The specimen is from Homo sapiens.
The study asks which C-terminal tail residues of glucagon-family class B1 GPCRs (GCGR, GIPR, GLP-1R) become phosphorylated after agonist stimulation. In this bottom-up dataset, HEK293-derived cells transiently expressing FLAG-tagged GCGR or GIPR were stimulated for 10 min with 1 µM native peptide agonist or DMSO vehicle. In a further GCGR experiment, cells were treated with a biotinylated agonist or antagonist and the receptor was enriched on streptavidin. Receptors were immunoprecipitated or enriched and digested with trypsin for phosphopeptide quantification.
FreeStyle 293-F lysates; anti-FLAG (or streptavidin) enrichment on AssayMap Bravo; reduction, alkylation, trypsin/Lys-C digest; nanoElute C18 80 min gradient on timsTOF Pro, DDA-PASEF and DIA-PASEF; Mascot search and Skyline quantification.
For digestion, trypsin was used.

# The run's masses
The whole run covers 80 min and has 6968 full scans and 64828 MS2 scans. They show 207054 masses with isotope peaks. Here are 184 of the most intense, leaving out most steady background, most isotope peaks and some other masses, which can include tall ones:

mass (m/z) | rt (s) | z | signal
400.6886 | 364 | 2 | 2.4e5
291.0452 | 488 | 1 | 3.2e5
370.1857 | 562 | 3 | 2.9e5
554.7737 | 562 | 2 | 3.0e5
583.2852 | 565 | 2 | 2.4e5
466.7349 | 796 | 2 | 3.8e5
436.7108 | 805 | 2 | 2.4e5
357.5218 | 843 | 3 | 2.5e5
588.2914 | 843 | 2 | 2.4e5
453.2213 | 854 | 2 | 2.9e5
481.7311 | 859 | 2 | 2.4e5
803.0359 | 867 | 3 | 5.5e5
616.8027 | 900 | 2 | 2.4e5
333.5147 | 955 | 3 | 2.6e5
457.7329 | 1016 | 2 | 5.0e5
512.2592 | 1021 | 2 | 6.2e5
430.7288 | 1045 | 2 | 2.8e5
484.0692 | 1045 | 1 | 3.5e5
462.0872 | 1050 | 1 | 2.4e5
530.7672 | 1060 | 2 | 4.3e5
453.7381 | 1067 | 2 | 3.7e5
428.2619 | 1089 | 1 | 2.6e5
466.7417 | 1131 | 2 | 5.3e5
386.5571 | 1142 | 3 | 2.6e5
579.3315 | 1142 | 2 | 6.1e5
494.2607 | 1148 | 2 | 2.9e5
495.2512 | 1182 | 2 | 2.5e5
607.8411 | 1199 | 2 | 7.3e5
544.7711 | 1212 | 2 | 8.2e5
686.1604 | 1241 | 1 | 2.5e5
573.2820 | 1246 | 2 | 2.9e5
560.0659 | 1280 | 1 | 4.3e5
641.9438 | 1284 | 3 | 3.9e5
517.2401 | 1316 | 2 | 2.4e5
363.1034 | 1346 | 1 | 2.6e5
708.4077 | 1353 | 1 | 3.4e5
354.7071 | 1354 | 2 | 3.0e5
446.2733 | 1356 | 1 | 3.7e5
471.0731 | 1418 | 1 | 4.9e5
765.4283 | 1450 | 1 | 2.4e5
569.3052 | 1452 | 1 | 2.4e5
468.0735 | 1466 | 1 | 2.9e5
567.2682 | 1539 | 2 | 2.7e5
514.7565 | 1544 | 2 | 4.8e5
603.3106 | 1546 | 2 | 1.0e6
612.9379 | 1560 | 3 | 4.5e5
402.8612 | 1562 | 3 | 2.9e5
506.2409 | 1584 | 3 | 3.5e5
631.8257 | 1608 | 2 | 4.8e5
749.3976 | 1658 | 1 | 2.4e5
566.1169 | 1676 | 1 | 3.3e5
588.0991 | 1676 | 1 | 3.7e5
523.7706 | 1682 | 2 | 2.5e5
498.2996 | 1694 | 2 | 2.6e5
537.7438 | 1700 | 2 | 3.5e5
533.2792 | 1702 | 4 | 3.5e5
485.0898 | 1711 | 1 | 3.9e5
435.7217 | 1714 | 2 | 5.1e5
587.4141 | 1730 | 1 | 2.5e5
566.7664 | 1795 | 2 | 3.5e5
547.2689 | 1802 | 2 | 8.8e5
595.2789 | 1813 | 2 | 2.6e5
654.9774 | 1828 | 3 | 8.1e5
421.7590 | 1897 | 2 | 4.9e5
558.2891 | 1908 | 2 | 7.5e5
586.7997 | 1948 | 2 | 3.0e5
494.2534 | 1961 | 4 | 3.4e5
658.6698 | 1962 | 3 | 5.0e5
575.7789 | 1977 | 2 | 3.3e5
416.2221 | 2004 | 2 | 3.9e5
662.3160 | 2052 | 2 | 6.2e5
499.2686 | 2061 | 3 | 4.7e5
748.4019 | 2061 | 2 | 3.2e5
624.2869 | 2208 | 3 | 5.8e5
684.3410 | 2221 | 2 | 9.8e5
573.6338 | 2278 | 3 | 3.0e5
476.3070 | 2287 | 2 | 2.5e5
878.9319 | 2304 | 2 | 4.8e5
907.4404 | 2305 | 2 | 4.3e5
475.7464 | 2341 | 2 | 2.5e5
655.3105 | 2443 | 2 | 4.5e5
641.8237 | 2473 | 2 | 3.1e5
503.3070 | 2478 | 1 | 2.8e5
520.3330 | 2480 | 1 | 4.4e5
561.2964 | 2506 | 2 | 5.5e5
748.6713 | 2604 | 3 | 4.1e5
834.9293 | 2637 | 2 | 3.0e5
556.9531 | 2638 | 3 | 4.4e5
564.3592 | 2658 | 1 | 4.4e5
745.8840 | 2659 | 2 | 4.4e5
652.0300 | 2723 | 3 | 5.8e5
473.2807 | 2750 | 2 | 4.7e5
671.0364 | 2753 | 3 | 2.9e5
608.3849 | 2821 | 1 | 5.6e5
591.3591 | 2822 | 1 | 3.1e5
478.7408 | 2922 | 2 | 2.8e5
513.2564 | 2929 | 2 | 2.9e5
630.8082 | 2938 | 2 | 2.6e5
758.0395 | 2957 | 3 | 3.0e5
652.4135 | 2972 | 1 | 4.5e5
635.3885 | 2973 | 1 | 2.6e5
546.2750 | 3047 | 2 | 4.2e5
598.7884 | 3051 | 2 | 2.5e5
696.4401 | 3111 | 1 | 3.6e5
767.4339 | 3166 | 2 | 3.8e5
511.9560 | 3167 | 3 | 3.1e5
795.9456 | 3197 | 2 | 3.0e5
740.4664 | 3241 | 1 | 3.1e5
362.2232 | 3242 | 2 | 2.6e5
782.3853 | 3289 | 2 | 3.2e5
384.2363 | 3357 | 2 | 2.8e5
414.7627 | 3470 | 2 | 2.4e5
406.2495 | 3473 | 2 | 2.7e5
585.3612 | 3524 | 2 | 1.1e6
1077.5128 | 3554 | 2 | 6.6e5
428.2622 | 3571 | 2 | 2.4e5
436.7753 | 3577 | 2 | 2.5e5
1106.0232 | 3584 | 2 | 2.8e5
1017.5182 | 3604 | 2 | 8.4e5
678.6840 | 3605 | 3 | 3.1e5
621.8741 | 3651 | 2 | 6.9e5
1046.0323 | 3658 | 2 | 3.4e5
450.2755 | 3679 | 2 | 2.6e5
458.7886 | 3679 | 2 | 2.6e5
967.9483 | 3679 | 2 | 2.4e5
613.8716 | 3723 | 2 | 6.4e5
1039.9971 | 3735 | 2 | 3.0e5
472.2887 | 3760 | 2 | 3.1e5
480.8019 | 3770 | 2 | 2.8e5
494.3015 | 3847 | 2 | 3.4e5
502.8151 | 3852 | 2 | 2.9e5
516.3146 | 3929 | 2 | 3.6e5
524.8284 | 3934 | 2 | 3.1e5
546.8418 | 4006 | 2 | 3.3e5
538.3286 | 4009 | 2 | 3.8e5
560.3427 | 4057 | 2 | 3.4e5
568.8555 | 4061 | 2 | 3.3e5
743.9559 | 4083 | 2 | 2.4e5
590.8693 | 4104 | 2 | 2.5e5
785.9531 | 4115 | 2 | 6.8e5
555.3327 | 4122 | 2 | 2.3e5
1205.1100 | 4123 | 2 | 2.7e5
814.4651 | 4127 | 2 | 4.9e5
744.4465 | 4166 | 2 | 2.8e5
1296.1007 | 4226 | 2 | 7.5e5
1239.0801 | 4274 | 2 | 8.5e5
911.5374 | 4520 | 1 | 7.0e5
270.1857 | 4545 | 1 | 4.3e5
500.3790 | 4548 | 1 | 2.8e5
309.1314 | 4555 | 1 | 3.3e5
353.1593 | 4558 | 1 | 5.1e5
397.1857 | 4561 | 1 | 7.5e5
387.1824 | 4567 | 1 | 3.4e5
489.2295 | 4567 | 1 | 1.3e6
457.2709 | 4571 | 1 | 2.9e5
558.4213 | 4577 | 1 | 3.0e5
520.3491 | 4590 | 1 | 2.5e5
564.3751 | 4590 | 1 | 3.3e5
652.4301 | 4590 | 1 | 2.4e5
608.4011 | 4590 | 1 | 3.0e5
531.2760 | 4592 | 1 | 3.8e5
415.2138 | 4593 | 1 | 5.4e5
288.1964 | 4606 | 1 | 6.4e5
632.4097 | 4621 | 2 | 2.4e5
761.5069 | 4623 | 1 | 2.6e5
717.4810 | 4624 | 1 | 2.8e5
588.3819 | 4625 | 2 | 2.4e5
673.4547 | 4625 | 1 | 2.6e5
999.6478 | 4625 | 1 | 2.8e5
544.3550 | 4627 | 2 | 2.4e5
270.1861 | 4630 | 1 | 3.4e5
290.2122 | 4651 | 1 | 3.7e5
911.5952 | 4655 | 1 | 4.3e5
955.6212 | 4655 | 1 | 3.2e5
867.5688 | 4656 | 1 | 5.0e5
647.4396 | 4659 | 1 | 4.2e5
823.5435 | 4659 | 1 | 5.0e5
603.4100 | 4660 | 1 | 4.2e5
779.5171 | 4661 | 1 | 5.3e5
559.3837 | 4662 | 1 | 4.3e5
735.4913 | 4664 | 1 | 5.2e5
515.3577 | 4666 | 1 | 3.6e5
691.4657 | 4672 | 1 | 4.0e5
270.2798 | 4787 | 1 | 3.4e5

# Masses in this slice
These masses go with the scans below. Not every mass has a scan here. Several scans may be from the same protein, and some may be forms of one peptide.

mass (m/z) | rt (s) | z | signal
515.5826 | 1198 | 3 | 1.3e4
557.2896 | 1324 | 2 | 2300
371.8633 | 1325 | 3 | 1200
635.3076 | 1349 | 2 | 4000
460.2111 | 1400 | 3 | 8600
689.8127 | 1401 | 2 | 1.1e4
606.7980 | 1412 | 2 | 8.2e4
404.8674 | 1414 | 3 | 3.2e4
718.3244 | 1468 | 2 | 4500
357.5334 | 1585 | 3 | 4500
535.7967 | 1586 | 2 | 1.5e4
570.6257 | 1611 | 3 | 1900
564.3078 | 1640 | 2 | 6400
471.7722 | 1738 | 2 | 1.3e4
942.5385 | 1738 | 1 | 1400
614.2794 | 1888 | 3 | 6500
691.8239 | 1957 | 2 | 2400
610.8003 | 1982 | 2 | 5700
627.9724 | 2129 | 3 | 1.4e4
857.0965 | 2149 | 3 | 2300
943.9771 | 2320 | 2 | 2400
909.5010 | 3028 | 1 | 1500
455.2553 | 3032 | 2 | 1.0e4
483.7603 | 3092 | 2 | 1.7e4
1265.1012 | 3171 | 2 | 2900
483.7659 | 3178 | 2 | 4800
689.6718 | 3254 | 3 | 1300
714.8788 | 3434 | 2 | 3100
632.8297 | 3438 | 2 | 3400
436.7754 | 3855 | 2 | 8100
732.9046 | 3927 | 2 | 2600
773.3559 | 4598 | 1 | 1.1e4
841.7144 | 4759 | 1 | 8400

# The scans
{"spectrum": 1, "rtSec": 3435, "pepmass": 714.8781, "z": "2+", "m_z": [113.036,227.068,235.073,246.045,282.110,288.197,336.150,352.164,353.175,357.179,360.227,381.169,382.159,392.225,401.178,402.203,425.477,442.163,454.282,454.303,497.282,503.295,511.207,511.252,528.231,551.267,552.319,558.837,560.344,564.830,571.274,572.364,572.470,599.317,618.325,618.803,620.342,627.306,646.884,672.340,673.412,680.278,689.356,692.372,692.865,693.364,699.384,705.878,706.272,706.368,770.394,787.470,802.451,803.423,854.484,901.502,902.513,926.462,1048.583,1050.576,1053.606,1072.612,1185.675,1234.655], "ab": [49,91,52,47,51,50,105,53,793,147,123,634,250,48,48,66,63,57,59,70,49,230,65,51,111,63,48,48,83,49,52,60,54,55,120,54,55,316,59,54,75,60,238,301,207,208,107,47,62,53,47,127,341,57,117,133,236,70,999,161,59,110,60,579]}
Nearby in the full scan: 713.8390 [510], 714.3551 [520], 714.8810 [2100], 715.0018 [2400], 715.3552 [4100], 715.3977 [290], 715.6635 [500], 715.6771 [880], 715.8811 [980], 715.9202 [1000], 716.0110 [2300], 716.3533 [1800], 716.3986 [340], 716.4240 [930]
Ion assignments: 503.295 (y_4) | 618.325 (y_5 +D) | 689.356 (y_6 +A) | 802.451 (y_7 +L) | 901.502 (y_8 +V) | 1048.583 (y_9 +F) | 1234.655 (y_10 +W) | 381.169 (b_2 +(+57.02)-HW) | 528.231 (b_3 +F) | 627.306 (b_4 +V) | 926.462 (b_7 +LAD) | 571.274 (b_9^2 +QS) | 672.340 (y_6-NH3) | 618.803 (b_10-H2O^2) | 353.175 (a_2) | 705.878 (precursor-H2O^2) | 706.368 (precursor-NH3^2) | 360.227 (int(FVL))
Shortlist:
#1 (+57.02)-HWFVLADQSLR (60%)
#2 H(+57.02)WFVLADQSLR (25%)
The peaks do not settle the modification site.

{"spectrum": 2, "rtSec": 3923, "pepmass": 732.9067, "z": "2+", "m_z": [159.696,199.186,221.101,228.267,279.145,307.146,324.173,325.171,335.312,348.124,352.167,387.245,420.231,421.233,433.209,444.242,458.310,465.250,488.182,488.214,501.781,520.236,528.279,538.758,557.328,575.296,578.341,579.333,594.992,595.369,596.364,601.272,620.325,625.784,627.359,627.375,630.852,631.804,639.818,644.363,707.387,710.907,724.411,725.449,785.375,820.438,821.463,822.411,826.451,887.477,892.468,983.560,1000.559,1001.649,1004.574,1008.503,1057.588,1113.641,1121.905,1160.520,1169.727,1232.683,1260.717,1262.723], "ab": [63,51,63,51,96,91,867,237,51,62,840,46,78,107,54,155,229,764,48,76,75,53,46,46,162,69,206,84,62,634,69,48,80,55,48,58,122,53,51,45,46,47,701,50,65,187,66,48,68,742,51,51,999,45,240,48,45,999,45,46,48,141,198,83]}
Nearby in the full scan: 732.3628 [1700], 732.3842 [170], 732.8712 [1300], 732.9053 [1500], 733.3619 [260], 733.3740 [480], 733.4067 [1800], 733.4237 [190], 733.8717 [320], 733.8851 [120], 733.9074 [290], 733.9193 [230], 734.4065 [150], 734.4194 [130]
Ion assignments: 458.310 (y_4) | 595.369 (y_5 +H) | 724.411 (y_6 +E) | 887.477 (y_7 +Y) | 444.242 (y_7^2) | 1000.559 (y_8 +L) | 1113.641 (y_9 +I) | 557.328 (y_9^2) | 1260.717 (y_10 +F) | 630.852 (y_10^2) | 352.167 (b_2 +(+57.02)-FF) | 465.250 (b_3 +I) | 578.341 (b_4 +L) | 707.387 (y_6-NH3) | 324.173 (a_2)
Shortlist:
#1 (+57.02)-FFILYEHGLLR (85%)

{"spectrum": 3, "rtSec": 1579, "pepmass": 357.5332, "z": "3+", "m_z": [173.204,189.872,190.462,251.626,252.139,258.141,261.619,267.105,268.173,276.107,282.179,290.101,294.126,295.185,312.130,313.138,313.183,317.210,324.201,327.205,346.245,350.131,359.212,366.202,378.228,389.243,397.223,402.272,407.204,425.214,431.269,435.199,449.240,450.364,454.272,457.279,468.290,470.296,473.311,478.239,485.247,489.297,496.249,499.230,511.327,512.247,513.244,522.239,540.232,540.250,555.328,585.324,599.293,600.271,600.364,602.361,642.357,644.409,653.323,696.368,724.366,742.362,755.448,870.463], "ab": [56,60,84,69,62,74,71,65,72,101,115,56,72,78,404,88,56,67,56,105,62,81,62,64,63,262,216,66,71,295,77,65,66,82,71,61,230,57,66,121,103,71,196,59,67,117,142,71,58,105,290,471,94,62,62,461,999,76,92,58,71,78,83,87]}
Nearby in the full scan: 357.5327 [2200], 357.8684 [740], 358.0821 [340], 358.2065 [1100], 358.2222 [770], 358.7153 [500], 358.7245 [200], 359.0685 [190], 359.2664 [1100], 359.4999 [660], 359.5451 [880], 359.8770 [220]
Ion assignments: 468.290 (y_4) | 555.328 (y_5 +S) | 642.357 (y_6 +S) | 755.448 (y_7 +L) | 378.228 (y_7^2) | 870.463 (y_8 +D) | 312.130 (int(SSH)) | 425.214 (int(LSSH))
Shortlist:
#1 TVDLSSHLAK (99%)

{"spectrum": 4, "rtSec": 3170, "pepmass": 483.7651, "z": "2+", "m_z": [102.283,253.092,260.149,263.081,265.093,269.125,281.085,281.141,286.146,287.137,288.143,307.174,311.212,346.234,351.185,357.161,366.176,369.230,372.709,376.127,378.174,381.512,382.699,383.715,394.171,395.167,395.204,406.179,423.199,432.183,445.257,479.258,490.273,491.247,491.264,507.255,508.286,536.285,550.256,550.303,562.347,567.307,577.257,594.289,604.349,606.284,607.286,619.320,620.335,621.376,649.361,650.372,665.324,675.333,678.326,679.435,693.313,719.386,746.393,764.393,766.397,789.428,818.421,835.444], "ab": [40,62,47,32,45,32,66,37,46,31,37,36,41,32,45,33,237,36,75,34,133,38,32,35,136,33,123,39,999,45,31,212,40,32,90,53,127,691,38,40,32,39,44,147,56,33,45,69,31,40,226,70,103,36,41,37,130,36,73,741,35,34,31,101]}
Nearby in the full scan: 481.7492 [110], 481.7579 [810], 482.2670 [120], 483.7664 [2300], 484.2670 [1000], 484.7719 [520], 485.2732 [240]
Ion assignments: 423.199 (b_3 +(+57.02)-IDH) | 536.285 (b_4 +I) | 649.361 (b_5 +L) | 764.393 (b_6 +D) | 382.699 (b_6^2) | 835.444 (b_7 +A) | 746.393 (b_6-H2O) | 395.204 (a_3) | 508.286 (a_4) | 621.376 (a_5) | 253.092 (int(DH)) | 366.176 (int(DHI)) | 479.258 (int(DHIL))
Shortlist:
#1 (+57.02)-IDHILDAL (35%)

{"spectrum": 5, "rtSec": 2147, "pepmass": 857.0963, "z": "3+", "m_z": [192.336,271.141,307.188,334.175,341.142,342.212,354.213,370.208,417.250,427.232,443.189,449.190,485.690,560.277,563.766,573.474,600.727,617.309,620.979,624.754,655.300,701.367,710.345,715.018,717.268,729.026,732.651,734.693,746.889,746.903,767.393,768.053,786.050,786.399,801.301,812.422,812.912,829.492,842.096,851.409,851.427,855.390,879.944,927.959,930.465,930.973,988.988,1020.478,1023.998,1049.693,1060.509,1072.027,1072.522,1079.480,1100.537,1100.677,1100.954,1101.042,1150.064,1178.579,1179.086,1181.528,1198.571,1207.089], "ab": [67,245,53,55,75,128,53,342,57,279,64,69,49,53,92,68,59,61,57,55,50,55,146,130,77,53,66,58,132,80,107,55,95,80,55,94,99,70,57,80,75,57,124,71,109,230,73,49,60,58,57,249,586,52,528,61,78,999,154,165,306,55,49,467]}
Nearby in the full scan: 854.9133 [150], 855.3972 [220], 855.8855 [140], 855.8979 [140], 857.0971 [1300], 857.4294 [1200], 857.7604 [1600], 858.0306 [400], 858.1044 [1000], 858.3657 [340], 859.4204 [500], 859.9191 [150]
Ion assignments: 417.250 (y_3 +LER) | 563.766 (y_10^2) | 746.889 (y_13^2 +PLR) | 879.944 (y_15^2 +HE) | 930.465 (y_16^2 +T) | 1072.027 (y_19^2 +PAD) | 1100.537 (y_20^2 +G) | 1150.064 (y_21^2 +V) | 1178.579 (y_22^2 +G) | 786.050 (y_22^3) | 1207.089 (y_23^2 +G) | 271.141 (b_3 +(+57.02)-VGG) | 370.208 (b_4 +V) | 427.232 (b_5 +G) | 710.345 (b_8 +PAD) | 1198.571 (y_23-NH3^2) | 342.212 (a_4) | 851.409 (precursor-NH3^3) | 930.973 (y_16^2 iso1) | 1072.522 (y_19^2 iso1) | 1101.042 (y_20^2 iso1) | 1179.086 (y_22^2 iso1)
Shortlist:
#1 (+57.02)-VGGVGPADTHEPLRPEAEPGELER (40%)

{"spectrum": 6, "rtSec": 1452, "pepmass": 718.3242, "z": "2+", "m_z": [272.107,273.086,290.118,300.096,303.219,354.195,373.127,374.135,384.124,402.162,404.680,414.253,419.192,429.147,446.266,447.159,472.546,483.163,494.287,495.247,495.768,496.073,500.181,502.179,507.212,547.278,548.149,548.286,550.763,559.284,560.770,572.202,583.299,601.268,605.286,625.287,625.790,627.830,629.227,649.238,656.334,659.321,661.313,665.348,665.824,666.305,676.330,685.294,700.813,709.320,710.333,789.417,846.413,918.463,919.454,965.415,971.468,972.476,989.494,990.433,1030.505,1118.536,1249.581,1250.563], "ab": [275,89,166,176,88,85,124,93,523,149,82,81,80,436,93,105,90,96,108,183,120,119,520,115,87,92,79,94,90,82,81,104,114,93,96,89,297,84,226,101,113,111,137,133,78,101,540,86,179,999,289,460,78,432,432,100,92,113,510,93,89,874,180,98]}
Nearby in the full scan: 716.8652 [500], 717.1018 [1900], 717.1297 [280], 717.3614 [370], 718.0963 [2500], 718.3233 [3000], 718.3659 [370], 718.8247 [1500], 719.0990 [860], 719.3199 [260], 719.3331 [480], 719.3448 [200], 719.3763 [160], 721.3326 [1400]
Ion assignments: 303.219 (y_2 +RK) | 547.278 (y_4 +DE) | 676.330 (y_5 +E) | 789.417 (y_6 +L) | 918.463 (y_7 +E) | 989.494 (y_8 +A) | 495.247 (y_8^2) | 1118.536 (y_9 +E) | 1249.581 (y_10 +M) | 625.287 (y_10^2) | 447.159 (b_3 +E(+57.02)ME) | 414.253 (y_3-H2O) | 971.468 (y_8-H2O) | 972.476 (y_8-NH3) | 550.763 (y_9-H2O^2) | 300.096 (b_2-H2O) | 429.147 (b_3-H2O) | 500.181 (b_4-H2O) | 629.227 (b_5-H2O) | 290.118 (a_2) | 709.320 (precursor-H2O^2)
Shortlist:
#1 E(+57.02)MEAELEDERK (75%)
#2 (+57.02)-EMEAELEDERK (15%)
The peaks do not settle the modification site.

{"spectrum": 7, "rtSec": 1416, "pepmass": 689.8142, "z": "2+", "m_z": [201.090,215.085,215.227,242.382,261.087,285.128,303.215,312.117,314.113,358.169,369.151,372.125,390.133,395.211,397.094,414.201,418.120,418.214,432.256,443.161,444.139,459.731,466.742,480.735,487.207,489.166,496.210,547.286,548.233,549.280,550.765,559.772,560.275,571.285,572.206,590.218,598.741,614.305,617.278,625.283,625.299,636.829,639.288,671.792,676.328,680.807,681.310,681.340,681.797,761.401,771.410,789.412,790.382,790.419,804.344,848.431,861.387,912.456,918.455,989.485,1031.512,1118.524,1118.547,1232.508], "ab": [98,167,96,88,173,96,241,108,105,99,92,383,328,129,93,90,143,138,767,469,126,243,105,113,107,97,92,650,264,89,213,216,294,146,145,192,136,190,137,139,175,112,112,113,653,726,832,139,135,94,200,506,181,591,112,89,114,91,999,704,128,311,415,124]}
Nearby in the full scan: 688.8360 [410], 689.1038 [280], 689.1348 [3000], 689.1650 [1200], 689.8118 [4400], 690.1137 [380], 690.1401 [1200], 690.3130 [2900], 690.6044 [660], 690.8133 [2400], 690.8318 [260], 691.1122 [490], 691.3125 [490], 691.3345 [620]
Ion assignments: 303.215 (y_2 +RK) | 432.256 (y_3 +E) | 547.286 (y_4 +D) | 676.328 (y_5 +E) | 789.412 (y_6 +L) | 395.211 (y_6^2) | 918.455 (y_7 +E) | 459.731 (y_7^2) | 989.485 (y_8 +A) | 1118.524 (y_9 +E) | 559.772 (y_9^2) | 625.283 (y_10^2 +M) | 261.087 (b_2 +EM) | 390.133 (b_3 +E) | 590.218 (b_5 +AE) | 1232.508 (b_10) | 771.410 (y_6-H2O) | 550.765 (y_9-H2O^2) | 372.125 (b_3-H2O) | 443.161 (b_4-H2O) | 572.206 (b_5-H2O) | 680.807 (precursor-H2O^2) | 681.310 (precursor-NH3^2) | 487.207 (int(ELED)) | 560.275 (y_9^2 iso1)
Shortlist:
#1 EMEAELEDERK (99%)

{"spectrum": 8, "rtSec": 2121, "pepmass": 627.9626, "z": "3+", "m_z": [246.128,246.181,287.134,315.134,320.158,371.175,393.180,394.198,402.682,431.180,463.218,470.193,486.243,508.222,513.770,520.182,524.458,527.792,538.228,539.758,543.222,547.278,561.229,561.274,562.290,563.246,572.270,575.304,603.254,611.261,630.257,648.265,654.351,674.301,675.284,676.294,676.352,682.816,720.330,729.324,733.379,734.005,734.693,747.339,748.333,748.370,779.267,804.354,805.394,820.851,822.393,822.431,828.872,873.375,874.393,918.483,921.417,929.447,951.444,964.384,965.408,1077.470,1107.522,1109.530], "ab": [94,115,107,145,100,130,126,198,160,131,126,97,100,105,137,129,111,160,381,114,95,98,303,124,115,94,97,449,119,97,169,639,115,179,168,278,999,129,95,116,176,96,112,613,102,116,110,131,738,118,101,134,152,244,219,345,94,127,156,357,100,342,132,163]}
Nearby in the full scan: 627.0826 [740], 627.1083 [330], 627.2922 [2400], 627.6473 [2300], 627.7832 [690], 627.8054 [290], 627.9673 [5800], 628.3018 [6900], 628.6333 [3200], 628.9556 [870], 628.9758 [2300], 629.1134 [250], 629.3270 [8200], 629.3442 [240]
Ion assignments: 246.181 (y_2 +VK) | 575.304 (y_5 +AEE) | 676.352 (y_6 +T) | 805.394 (y_7 +E) | 918.483 (y_8 +L) | 539.758 (y_9^2 +C(+57.02)) | 561.229 (b_4) | 648.265 (b_5 +S) | 747.339 (b_6 +V) | 804.354 (b_7 +G) | 402.682 (b_7^2) | 964.384 (b_8 +C(+57.02)) | 1077.470 (b_9 +L) | 394.198 (y_7-H2O^2) | 543.222 (b_4-H2O) | 630.257 (b_5-H2O) | 729.324 (b_6-H2O) | 431.180 (int(EDSV))
Shortlist:
#1 (+57.02)-KMEDSVGC(+57.02)LETAEEVK (65%)

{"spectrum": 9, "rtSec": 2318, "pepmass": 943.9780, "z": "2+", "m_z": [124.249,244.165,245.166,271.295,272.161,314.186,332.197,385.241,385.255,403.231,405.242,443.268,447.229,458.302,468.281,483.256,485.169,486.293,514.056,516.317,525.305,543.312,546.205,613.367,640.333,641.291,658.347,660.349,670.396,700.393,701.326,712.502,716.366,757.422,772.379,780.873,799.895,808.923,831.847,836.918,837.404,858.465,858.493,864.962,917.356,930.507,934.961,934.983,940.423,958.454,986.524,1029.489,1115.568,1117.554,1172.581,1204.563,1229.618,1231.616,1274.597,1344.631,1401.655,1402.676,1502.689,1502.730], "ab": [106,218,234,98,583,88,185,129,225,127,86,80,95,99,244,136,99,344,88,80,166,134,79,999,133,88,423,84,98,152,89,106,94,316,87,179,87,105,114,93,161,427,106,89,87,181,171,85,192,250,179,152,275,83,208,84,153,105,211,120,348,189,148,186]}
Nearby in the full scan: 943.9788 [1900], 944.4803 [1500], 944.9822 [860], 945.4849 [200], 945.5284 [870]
Ion assignments: 332.197 (y_3 +QGK) | 403.231 (y_4 +A) | 516.317 (y_5 +L) | 613.367 (y_6 +P) | 700.393 (y_7 +S) | 757.422 (y_8 +G) | 858.465 (y_9 +T) | 1115.568 (y_12 +GEA) | 1172.581 (y_13 +G) | 1229.618 (y_14 +G) | 1344.631 (y_15 +D) | 1401.655 (y_16 +G) | 701.326 (y_16^2) | 1502.689 (y_17 +T) | 272.161 (b_2 +(+57.02)-TL) | 385.241 (b_3 +L) | 486.293 (b_4 +T) | 543.312 (b_5 +G) | 658.347 (b_6 +D) | 772.379 (b_8 +GG) | 958.454 (b_10 +GE) | 1029.489 (b_11 +A) | 1274.597 (b_14 +TGS) | 799.895 (y_18-NH3^2) | 468.281 (b_4-H2O) | 525.305 (b_5-H2O) | 640.333 (b_6-H2O) | 940.423 (b_10-H2O) | 244.165 (a_2) | 934.961 (precursor-H2O^2)
Shortlist:
#1 (+57.02)-TLLTGDGGGEATGSPLAQGK (70%)

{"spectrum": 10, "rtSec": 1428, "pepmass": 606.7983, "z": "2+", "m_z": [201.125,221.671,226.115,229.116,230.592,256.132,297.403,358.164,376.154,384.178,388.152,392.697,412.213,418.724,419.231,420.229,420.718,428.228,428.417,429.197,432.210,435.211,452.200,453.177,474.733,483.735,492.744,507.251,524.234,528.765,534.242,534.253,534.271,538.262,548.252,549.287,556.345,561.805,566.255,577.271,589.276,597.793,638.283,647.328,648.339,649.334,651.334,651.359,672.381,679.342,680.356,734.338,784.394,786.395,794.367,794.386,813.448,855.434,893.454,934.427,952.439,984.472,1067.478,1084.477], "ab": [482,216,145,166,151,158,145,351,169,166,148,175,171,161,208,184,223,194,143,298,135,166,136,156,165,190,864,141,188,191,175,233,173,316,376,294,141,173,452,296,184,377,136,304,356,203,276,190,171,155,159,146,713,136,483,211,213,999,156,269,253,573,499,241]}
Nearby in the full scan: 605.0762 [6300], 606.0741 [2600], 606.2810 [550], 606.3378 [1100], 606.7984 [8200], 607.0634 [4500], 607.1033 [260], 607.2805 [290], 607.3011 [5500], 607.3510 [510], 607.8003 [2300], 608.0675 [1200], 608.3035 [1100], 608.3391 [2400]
Ion assignments: 419.231 (y_4) | 534.253 (y_5 +D) | 647.328 (y_6 +I) | 784.394 (y_7 +H) | 392.697 (y_7^2) | 855.434 (y_8 +A) | 428.228 (y_8^2) | 984.472 (y_9 +E) | 492.744 (y_9^2) | 549.287 (y_10^2 +L) | 229.116 (b_2 +DL) | 358.164 (b_3 +E) | 429.197 (b_4 +A) | 566.255 (b_5 +H) | 679.342 (b_6 +I) | 794.367 (b_7 +D) | 952.439 (b_9 +SA) | 483.735 (y_9-H2O^2) | 548.252 (b_5-H2O) | 934.427 (b_9-H2O) | 201.125 (a_2) | 538.262 (a_5) | 597.793 (precursor-H2O^2)
Shortlist:
#1 DLEAHIDSANK (99%)

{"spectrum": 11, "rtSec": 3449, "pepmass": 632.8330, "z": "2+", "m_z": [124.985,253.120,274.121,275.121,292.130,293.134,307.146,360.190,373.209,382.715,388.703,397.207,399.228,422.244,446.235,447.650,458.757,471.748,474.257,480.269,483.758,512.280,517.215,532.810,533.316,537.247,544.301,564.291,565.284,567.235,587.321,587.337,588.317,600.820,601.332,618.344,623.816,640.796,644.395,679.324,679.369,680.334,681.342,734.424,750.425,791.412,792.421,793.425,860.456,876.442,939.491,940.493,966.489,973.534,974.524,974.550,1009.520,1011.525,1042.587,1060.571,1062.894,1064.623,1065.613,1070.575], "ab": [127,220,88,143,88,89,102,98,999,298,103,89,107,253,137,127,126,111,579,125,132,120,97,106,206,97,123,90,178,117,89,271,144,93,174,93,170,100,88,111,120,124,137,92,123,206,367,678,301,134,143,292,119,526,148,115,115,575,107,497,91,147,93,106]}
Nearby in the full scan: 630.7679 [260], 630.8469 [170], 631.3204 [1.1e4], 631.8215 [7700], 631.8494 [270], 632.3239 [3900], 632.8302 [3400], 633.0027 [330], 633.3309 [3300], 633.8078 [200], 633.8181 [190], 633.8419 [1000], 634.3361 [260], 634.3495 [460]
Ion assignments: 373.209 (y_3 +PEK) | 474.257 (y_4 +T) | 587.337 (y_5 +L) | 860.456 (y_7 +C(+57.02)I) | 973.534 (y_8 +L) | 1060.571 (y_9 +S) | 292.130 (b_2 +(+57.02)-FS) | 791.412 (b_6) | 274.121 (b_2-H2O)
Shortlist:
#1 (+57.02)-FSLC(+57.02)ILTPEK (85%)

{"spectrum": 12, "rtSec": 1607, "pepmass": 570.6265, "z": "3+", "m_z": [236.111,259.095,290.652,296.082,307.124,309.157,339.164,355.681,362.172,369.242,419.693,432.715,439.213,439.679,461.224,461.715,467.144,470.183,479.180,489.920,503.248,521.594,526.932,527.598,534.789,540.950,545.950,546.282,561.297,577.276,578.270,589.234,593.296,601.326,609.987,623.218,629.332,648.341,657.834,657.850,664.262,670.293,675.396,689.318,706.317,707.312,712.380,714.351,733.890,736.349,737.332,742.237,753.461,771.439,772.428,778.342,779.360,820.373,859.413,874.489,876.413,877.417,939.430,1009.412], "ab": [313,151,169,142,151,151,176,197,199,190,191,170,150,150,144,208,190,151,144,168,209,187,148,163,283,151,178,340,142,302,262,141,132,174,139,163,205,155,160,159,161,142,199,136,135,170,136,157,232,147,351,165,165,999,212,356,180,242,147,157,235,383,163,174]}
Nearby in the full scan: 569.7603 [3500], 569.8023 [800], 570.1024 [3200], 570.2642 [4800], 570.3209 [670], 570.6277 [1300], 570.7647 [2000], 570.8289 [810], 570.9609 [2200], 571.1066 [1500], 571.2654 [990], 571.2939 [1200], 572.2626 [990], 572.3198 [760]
Ion assignments: 561.297 (y_4) | 771.439 (y_6 +PL) | 601.326 (y_10^2) | 733.890 (y_12^2 +HQ) | 737.332 (b_5) | 419.693 (b_6^2 +T) | 939.430 (b_7 +T) | 820.373 (b_6-H2O) | 461.715 (b_7-NH3^2)
Shortlist:
#1 (+57.02)-WHQVETTPLREEK (80%)

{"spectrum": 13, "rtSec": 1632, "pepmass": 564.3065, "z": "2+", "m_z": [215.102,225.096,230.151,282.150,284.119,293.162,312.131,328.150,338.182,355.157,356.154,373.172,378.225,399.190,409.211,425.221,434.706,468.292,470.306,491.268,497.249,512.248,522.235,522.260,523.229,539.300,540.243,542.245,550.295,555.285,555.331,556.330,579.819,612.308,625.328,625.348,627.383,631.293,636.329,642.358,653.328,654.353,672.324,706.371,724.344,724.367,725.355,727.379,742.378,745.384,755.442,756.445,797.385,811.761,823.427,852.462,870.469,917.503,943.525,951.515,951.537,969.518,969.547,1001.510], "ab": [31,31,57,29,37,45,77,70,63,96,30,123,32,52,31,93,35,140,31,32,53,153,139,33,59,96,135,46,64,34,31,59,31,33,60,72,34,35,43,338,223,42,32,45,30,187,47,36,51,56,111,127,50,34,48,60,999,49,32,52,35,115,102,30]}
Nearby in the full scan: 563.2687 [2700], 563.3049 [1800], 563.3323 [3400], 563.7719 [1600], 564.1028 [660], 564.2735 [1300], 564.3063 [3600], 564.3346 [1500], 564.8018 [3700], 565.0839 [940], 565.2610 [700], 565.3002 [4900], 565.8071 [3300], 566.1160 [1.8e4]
Ion assignments: -
Shortlist: no reliable match

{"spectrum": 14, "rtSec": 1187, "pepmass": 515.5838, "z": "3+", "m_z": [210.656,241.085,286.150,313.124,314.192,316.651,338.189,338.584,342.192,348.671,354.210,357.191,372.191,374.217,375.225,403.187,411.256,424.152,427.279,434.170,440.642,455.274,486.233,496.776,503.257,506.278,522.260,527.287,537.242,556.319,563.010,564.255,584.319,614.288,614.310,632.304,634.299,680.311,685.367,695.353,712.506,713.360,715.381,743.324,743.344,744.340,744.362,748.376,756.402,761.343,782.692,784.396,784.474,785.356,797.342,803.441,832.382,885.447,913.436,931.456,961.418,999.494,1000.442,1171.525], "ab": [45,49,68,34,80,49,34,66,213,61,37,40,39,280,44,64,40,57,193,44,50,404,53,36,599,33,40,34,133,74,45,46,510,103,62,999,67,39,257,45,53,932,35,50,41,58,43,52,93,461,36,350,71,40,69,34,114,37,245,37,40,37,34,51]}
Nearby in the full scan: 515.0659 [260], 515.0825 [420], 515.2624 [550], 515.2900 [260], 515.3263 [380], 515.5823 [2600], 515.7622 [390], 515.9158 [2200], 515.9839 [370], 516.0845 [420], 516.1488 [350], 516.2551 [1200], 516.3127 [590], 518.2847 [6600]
Ion assignments: 374.217 (y_3 +AQR) | 503.257 (y_4 +E) | 632.304 (y_5 +E) | 316.651 (y_5^2) | 761.343 (y_6 +E) | 832.382 (y_7 +A) | 961.418 (y_8 +E) | 342.192 (b_2 +(+57.02)-RQ) | 455.274 (b_3 +L) | 584.319 (b_4 +E) | 713.360 (b_5 +E) | 784.396 (b_6 +A) | 913.436 (b_7 +E) | 1171.525 (b_9 +EE) | 286.150 (y_2-NH3) | 357.191 (y_3-NH3) | 486.233 (y_4-NH3) | 614.288 (y_5-H2O) | 743.324 (y_6-H2O) | 695.353 (b_5-H2O) | 348.671 (b_5-NH3^2) | 314.192 (a_2) | 427.279 (a_3) | 556.319 (a_4) | 685.367 (a_5) | 756.402 (a_6) | 885.447 (a_7)
Shortlist:
#1 (+57.02)-RQLEEAEEEAQR (65%)

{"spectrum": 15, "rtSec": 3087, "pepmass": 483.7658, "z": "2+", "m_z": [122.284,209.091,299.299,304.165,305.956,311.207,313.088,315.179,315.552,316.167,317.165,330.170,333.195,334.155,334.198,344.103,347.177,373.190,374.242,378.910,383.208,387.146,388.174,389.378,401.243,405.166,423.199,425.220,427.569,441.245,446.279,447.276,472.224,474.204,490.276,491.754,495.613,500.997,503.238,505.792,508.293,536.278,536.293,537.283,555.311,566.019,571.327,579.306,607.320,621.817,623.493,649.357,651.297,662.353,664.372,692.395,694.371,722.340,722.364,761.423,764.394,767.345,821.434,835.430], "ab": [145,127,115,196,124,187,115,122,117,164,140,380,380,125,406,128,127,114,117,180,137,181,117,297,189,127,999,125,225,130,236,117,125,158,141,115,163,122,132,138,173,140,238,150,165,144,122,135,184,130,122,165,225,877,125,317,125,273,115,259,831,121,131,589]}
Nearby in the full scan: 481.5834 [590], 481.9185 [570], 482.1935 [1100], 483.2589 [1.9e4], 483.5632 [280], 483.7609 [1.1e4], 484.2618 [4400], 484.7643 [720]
Ion assignments: 423.199 (b_3 +(+57.02)-IDH) | 536.278 (b_4 +I) | 649.357 (b_5 +L) | 764.394 (b_6 +D) | 835.430 (b_7 +A)
Shortlist:
#1 (+57.02)-IDHILDAL (40%)
#2 IDH(+57.02)ILDAL (15%)
The peaks do not settle the modification site.

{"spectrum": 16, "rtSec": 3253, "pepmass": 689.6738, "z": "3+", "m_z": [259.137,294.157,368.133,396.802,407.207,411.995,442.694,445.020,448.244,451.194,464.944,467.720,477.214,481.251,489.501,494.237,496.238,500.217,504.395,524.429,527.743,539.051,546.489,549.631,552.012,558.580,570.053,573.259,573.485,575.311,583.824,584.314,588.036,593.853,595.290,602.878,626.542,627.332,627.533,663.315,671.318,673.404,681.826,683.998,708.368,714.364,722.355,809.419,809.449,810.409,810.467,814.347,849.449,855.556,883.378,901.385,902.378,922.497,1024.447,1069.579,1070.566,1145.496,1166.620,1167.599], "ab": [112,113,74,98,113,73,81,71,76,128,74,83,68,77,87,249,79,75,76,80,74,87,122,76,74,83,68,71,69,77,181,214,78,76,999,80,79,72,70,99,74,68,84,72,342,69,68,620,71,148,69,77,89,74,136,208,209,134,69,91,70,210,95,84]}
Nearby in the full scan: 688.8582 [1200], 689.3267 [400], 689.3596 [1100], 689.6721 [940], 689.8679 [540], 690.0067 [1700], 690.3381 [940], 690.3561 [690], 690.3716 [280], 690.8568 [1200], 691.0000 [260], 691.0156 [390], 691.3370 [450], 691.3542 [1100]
Ion assignments: 407.207 (y_3 +MTR) | 494.237 (y_4 +S) | 595.290 (y_5 +T) | 708.368 (y_6 +I) | 809.419 (y_7 +T) | 922.497 (y_8 +L) | 1069.579 (y_9 +F) | 1166.620 (y_10 +P) | 583.824 (y_10^2) | 627.332 (y_11^2 +S) | 294.157 (b_2 +(+57.02)-VH) | 814.347 (b_6) | 901.385 (b_7 +S) | 451.194 (b_7^2) | 1145.496 (b_9 +PF) | 573.259 (b_9^2) | 259.137 (y_2-NH3) | 477.214 (y_4-NH3) | 575.311 (y_10-NH3^2) | 883.378 (b_7-H2O) | 671.318 (b_11-H2O^2) | 683.998 (precursor-NH3^3)
Shortlist:
#1 (+57.02)-VHYENNSPFLTITSMTR (40%)
#2 VH(+57.02)YENNSPFLTITSMTR (30%)
The peaks do not settle the modification site.

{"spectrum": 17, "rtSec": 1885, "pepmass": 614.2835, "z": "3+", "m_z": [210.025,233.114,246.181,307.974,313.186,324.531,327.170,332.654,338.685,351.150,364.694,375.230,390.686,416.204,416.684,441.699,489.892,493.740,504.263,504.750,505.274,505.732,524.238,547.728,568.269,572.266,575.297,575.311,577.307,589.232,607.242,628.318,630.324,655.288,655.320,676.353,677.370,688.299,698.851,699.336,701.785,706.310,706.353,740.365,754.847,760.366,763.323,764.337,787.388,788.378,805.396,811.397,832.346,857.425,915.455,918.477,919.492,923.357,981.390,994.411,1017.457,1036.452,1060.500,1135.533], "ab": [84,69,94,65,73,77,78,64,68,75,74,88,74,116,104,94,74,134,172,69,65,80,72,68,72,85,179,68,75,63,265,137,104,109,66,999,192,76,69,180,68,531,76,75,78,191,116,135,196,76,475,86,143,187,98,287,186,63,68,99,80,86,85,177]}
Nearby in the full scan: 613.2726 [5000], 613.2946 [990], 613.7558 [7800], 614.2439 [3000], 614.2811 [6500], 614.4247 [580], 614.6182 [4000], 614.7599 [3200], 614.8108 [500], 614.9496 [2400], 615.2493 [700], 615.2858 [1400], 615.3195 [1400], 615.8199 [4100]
Ion assignments: 246.181 (y_2 +VK) | 375.230 (y_3 +E) | 504.263 (y_4 +E) | 575.297 (y_5 +A) | 676.353 (y_6 +T) | 338.685 (y_6^2) | 805.396 (y_7 +E) | 918.477 (y_8 +L) | 1135.533 (y_10 +GC(+57.02)) | 568.269 (y_10^2) | 607.242 (b_5) | 706.310 (b_6 +V) | 763.323 (b_7 +G) | 923.357 (b_8 +C(+57.02)) | 1036.452 (b_9 +L) | 787.388 (y_7-H2O) | 788.378 (y_7-NH3) | 1060.500 (y_9-H2O) | 589.232 (b_5-H2O) | 688.299 (b_6-H2O) | 699.336 (b_7-CH4SO)
Shortlist:
#1 KM(+15.99)EDSVGC(+57.02)LETAEEVK (99%)

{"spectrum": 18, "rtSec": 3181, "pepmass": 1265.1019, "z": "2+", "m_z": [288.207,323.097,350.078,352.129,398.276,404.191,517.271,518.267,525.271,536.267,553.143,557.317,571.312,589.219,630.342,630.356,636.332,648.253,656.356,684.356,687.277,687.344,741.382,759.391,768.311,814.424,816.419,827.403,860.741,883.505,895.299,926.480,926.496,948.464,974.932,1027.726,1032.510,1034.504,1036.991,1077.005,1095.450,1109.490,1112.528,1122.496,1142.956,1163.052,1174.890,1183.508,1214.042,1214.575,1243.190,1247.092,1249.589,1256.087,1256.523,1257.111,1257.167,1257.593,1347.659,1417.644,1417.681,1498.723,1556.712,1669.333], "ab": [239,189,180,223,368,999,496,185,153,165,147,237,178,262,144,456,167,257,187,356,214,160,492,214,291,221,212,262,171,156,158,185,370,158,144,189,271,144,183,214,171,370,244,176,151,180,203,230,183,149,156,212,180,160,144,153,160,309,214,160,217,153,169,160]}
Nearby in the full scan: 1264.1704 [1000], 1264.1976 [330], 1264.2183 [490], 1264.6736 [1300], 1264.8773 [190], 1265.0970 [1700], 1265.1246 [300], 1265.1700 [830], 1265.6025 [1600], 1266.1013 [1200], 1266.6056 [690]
Ion assignments: -
Shortlist: no peptide assigned

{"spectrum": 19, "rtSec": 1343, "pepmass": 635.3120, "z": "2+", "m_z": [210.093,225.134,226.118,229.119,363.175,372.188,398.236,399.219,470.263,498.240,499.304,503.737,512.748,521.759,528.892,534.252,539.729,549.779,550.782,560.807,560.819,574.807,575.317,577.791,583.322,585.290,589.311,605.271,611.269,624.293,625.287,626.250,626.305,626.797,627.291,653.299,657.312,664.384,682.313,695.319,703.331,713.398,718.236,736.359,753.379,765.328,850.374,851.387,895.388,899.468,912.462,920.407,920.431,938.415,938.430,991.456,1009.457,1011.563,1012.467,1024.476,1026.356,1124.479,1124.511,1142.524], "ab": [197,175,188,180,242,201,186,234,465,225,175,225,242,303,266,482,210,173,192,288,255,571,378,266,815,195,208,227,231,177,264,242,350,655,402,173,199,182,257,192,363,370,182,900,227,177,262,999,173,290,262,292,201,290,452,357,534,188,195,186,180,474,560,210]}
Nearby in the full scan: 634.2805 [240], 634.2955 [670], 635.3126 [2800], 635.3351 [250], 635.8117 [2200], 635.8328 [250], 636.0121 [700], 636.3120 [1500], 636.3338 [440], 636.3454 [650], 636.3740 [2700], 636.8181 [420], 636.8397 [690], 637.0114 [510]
Against scan 10, the neutral mass is about 57.03 Da heavier. Recurring here: scan 10's b_2 and y_5. Shifted by that mass, divided by the ion's charge: that scan's b_6 to 736.359, b_7 to 851.387, b_9 to 1009.457, y_8 to 912.462, y_10^2 to 577.791.
Ion assignments: 534.252 (y_5) | 912.462 (y_8 +AH(+57.02)I) | 577.791 (y_10^2 +LE) | 229.119 (b_2 +DL) | 736.359 (b_6) | 851.387 (b_7 +D) | 938.415 (b_8 +S) | 1009.457 (b_9 +A) | 1024.476 (y_9-NH3) | 605.271 (b_5-H2O) | 920.407 (b_8-H2O) | 991.456 (b_9-H2O) | 626.305 (precursor-H2O^2) | 626.797 (precursor-NH3^2)
Shortlist:
#1 DLEAH(+57.02)IDSANK (70%)

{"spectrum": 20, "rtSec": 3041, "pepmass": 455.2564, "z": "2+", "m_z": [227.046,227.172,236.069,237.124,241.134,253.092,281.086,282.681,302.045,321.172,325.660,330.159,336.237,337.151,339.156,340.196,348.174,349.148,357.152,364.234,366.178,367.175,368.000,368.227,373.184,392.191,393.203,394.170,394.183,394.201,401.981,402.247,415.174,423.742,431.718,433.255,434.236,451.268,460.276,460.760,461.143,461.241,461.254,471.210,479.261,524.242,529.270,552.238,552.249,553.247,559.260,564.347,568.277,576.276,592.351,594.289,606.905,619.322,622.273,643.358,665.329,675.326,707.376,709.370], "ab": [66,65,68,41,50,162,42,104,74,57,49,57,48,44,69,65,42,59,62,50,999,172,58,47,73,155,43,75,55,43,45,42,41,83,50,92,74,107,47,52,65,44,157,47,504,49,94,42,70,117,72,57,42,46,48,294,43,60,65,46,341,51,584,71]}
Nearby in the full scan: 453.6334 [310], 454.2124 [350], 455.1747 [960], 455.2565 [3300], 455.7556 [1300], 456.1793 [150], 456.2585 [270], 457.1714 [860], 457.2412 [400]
Ion assignments: 366.178 (b_3 +IDH) | 479.261 (b_4 +I) | 592.351 (b_5 +L) | 707.376 (b_6 +D) | 348.174 (b_3-H2O) | 461.254 (b_4-H2O) | 451.268 (a_4) | 564.347 (a_5) | 364.234 (int(HIL))
Shortlist:
#1 IDHILDAL (90%)

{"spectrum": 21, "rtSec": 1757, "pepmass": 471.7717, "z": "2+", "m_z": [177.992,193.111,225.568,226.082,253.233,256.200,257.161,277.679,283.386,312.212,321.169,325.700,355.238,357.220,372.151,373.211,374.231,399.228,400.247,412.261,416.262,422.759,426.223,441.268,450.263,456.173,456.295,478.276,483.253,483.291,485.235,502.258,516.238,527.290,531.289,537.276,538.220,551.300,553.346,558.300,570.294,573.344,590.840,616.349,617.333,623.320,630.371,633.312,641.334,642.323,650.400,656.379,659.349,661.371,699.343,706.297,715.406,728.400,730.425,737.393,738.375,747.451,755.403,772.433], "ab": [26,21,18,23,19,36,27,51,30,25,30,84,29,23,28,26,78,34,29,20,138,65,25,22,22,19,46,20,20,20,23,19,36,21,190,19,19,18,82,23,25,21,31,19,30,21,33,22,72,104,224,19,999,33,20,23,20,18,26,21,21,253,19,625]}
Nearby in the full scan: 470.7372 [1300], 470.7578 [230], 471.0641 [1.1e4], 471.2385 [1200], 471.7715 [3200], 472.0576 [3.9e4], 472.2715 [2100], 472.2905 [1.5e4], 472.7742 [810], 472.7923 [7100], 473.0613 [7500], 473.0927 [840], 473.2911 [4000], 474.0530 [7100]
Ion assignments: 416.262 (y_3 +QLR) | 531.289 (y_4 +D) | 659.349 (y_5 +Q) | 772.433 (y_6 +L) | 412.261 (b_3 +(+57.02)-LLQ) | 527.290 (b_4 +D) | 641.334 (y_5-H2O) | 642.323 (y_5-NH3) | 321.169 (y_5-H2O^2) | 755.403 (y_6-NH3) | 256.200 (a_2) | 372.151 (int(QDQ)) | 485.235 (int(LQDQ))
Shortlist:
#1 (+57.02)-LLQDQLR (85%)

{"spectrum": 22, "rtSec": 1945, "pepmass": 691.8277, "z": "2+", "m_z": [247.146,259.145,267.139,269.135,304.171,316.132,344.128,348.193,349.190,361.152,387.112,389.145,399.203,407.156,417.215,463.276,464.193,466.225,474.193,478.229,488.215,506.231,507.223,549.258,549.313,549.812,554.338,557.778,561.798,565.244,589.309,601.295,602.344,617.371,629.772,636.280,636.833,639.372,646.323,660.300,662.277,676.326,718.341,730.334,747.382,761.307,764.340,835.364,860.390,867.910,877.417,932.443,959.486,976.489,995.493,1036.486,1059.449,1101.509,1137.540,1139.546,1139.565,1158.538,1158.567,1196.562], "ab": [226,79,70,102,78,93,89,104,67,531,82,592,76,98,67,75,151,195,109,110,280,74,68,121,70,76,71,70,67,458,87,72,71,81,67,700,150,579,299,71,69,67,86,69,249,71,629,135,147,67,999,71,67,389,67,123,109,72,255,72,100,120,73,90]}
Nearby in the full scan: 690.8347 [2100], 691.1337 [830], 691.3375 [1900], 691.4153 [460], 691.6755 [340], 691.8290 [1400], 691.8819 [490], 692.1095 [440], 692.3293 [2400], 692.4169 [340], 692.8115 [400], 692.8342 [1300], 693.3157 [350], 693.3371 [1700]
Ion assignments: 464.193 (y_3 +C(+57.02)ER) | 565.244 (y_4 +T) | 636.280 (y_5 +A) | 764.340 (y_6 +Q) | 877.417 (y_7 +L) | 976.489 (y_8 +V) | 1139.546 (y_9 +Y) | 1196.562 (y_10 +G) | 407.156 (b_3 +E(+57.02)GY) | 506.231 (b_4 +V) | 747.382 (b_6 +LQ) | 860.390 (y_7-NH3) | 389.145 (b_3-H2O) | 488.215 (b_4-H2O) | 601.295 (b_5-H2O) | 730.334 (b_6-NH3) | 478.229 (a_4)
Shortlist:
#1 E(+57.02)GYVLQATC(+57.02)ER (40%)
#2 (+57.02)-EGYVLQATC(+57.02)ER (30%)
The peaks do not settle the modification site.

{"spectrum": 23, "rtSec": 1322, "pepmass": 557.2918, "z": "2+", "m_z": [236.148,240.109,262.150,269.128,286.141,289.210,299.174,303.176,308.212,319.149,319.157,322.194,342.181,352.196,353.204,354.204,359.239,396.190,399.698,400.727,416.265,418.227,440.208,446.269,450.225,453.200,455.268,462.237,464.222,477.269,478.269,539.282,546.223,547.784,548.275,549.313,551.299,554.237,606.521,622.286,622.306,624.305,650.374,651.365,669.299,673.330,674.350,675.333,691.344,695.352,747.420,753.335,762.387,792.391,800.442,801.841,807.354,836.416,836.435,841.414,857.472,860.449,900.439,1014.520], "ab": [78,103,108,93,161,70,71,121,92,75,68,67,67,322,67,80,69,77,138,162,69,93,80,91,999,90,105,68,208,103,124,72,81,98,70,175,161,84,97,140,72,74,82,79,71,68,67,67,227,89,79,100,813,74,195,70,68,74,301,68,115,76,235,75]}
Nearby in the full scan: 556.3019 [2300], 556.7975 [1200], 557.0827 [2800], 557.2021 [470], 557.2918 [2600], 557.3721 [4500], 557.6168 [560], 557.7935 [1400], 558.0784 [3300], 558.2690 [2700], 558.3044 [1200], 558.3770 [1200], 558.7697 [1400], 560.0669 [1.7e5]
Ion assignments: 464.222 (y_4) | 691.344 (y_6 +QV) | 762.387 (y_7 +A) | 450.225 (y_8^2 +H) | 352.196 (b_3 +TLH) | 551.299 (b_5 +AQ) | 650.374 (b_6 +V) | 836.435 (b_8 +AD) | 673.330 (y_6-H2O) | 548.275 (precursor-H2O^2) | 286.141 (int(VAD)) | 299.174 (int(AQV))
Shortlist:
#1 TLHAQVADMK (99%)

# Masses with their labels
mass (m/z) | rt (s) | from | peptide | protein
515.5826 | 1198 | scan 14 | (+57.02)-RQLEEAEEEAQR (uncertain) | MYH9, if the peptide is right
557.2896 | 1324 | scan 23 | TLHAQVADMK | MYH9
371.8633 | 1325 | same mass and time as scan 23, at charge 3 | TLHAQVADMK | MYH9
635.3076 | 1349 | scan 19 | DLEAH(+57.02)IDSANK (uncertain) | MYH9, if the peptide is right
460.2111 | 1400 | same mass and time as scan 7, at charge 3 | EMEAELEDERK | MYH9
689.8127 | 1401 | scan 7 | EMEAELEDERK | MYH9
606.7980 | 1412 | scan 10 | DLEAHIDSANK | MYH9
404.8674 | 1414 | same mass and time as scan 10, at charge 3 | DLEAHIDSANK | MYH9
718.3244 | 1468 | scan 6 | E(+57.02)MEAELEDERK (site uncertain) | MYH9
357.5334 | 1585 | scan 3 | TVDLSSHLAK | RPN1
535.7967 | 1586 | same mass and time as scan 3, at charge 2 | TVDLSSHLAK | RPN1
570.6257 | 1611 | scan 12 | (+57.02)-WHQVETTPLREEK (uncertain) | MPRIP, if the peptide is right
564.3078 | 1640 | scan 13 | unknown | -
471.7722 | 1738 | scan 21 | (+57.02)-LLQDQLR | MPRIP
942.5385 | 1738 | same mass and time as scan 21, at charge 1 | (+57.02)-LLQDQLR | MPRIP
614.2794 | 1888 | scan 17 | KM(+15.99)EDSVGC(+57.02)LETAEEVK | MYH9
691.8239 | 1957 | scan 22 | E(+57.02)GYVLQATC(+57.02)ER (only a guess) | MPRIP, if the peptide is right
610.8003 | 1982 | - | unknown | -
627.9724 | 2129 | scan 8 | (+57.02)-KMEDSVGC(+57.02)LETAEEVK (uncertain) | MYH9, if the peptide is right
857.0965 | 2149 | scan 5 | (+57.02)-VGGVGPADTHEPLRPEAEPGELER (only a guess) | MPRIP, if the peptide is right
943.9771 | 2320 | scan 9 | (+57.02)-TLLTGDGGGEATGSPLAQGK (uncertain) | MPRIP, if the peptide is right
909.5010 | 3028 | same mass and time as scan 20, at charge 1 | IDHILDAL | RPN1
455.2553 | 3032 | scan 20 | IDHILDAL | RPN1
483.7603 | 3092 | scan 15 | (+57.02)-IDHILDAL (only a guess) | RPN1, if the peptide is right
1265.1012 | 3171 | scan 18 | unknown | -
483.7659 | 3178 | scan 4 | (+57.02)-IDHILDAL (only a guess) | RPN1, if the peptide is right
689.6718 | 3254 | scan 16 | (+57.02)-VHYENNSPFLTITSMTR (only a guess) | RPN1, if the peptide is right
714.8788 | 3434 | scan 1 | (+57.02)-HWFVLADQSLR (site uncertain) | MPRIP
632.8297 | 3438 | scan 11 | (+57.02)-FSLC(+57.02)ILTPEK | MPRIP
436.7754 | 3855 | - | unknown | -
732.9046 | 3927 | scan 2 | (+57.02)-FFILYEHGLLR | MPRIP
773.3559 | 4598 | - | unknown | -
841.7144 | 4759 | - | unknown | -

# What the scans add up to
- Scans 1, 2, 11 and 21: 4 peptides of Myosin phosphatase Rho-interacting protein (MPRIP, Q6WCQ1). These scans cover residues 73-83, 117-126, 406-416 and 699-705 of its 1025 residues. Scans 5, 9, 12 and 22 may belong here too.
- Scans 3 and 20: 2 peptides of Dolichyl-diphosphooligosaccharide--protein glycosyltransferase subunit 1 (RPN1, P04843). These scans cover residues 39-48 and 600-607 of its 607 residues. Scans 4, 15 and 16 may belong here too.
- Scans 6, 7, 10, 17 and 23: 4 peptides of Myosin-9 (MYH9, P35579). These scans cover residues 1361-1370, 1372-1387, 1593-1603 and 1621-1631 of its 1960 residues. Scans 8, 14 and 19 may belong here too.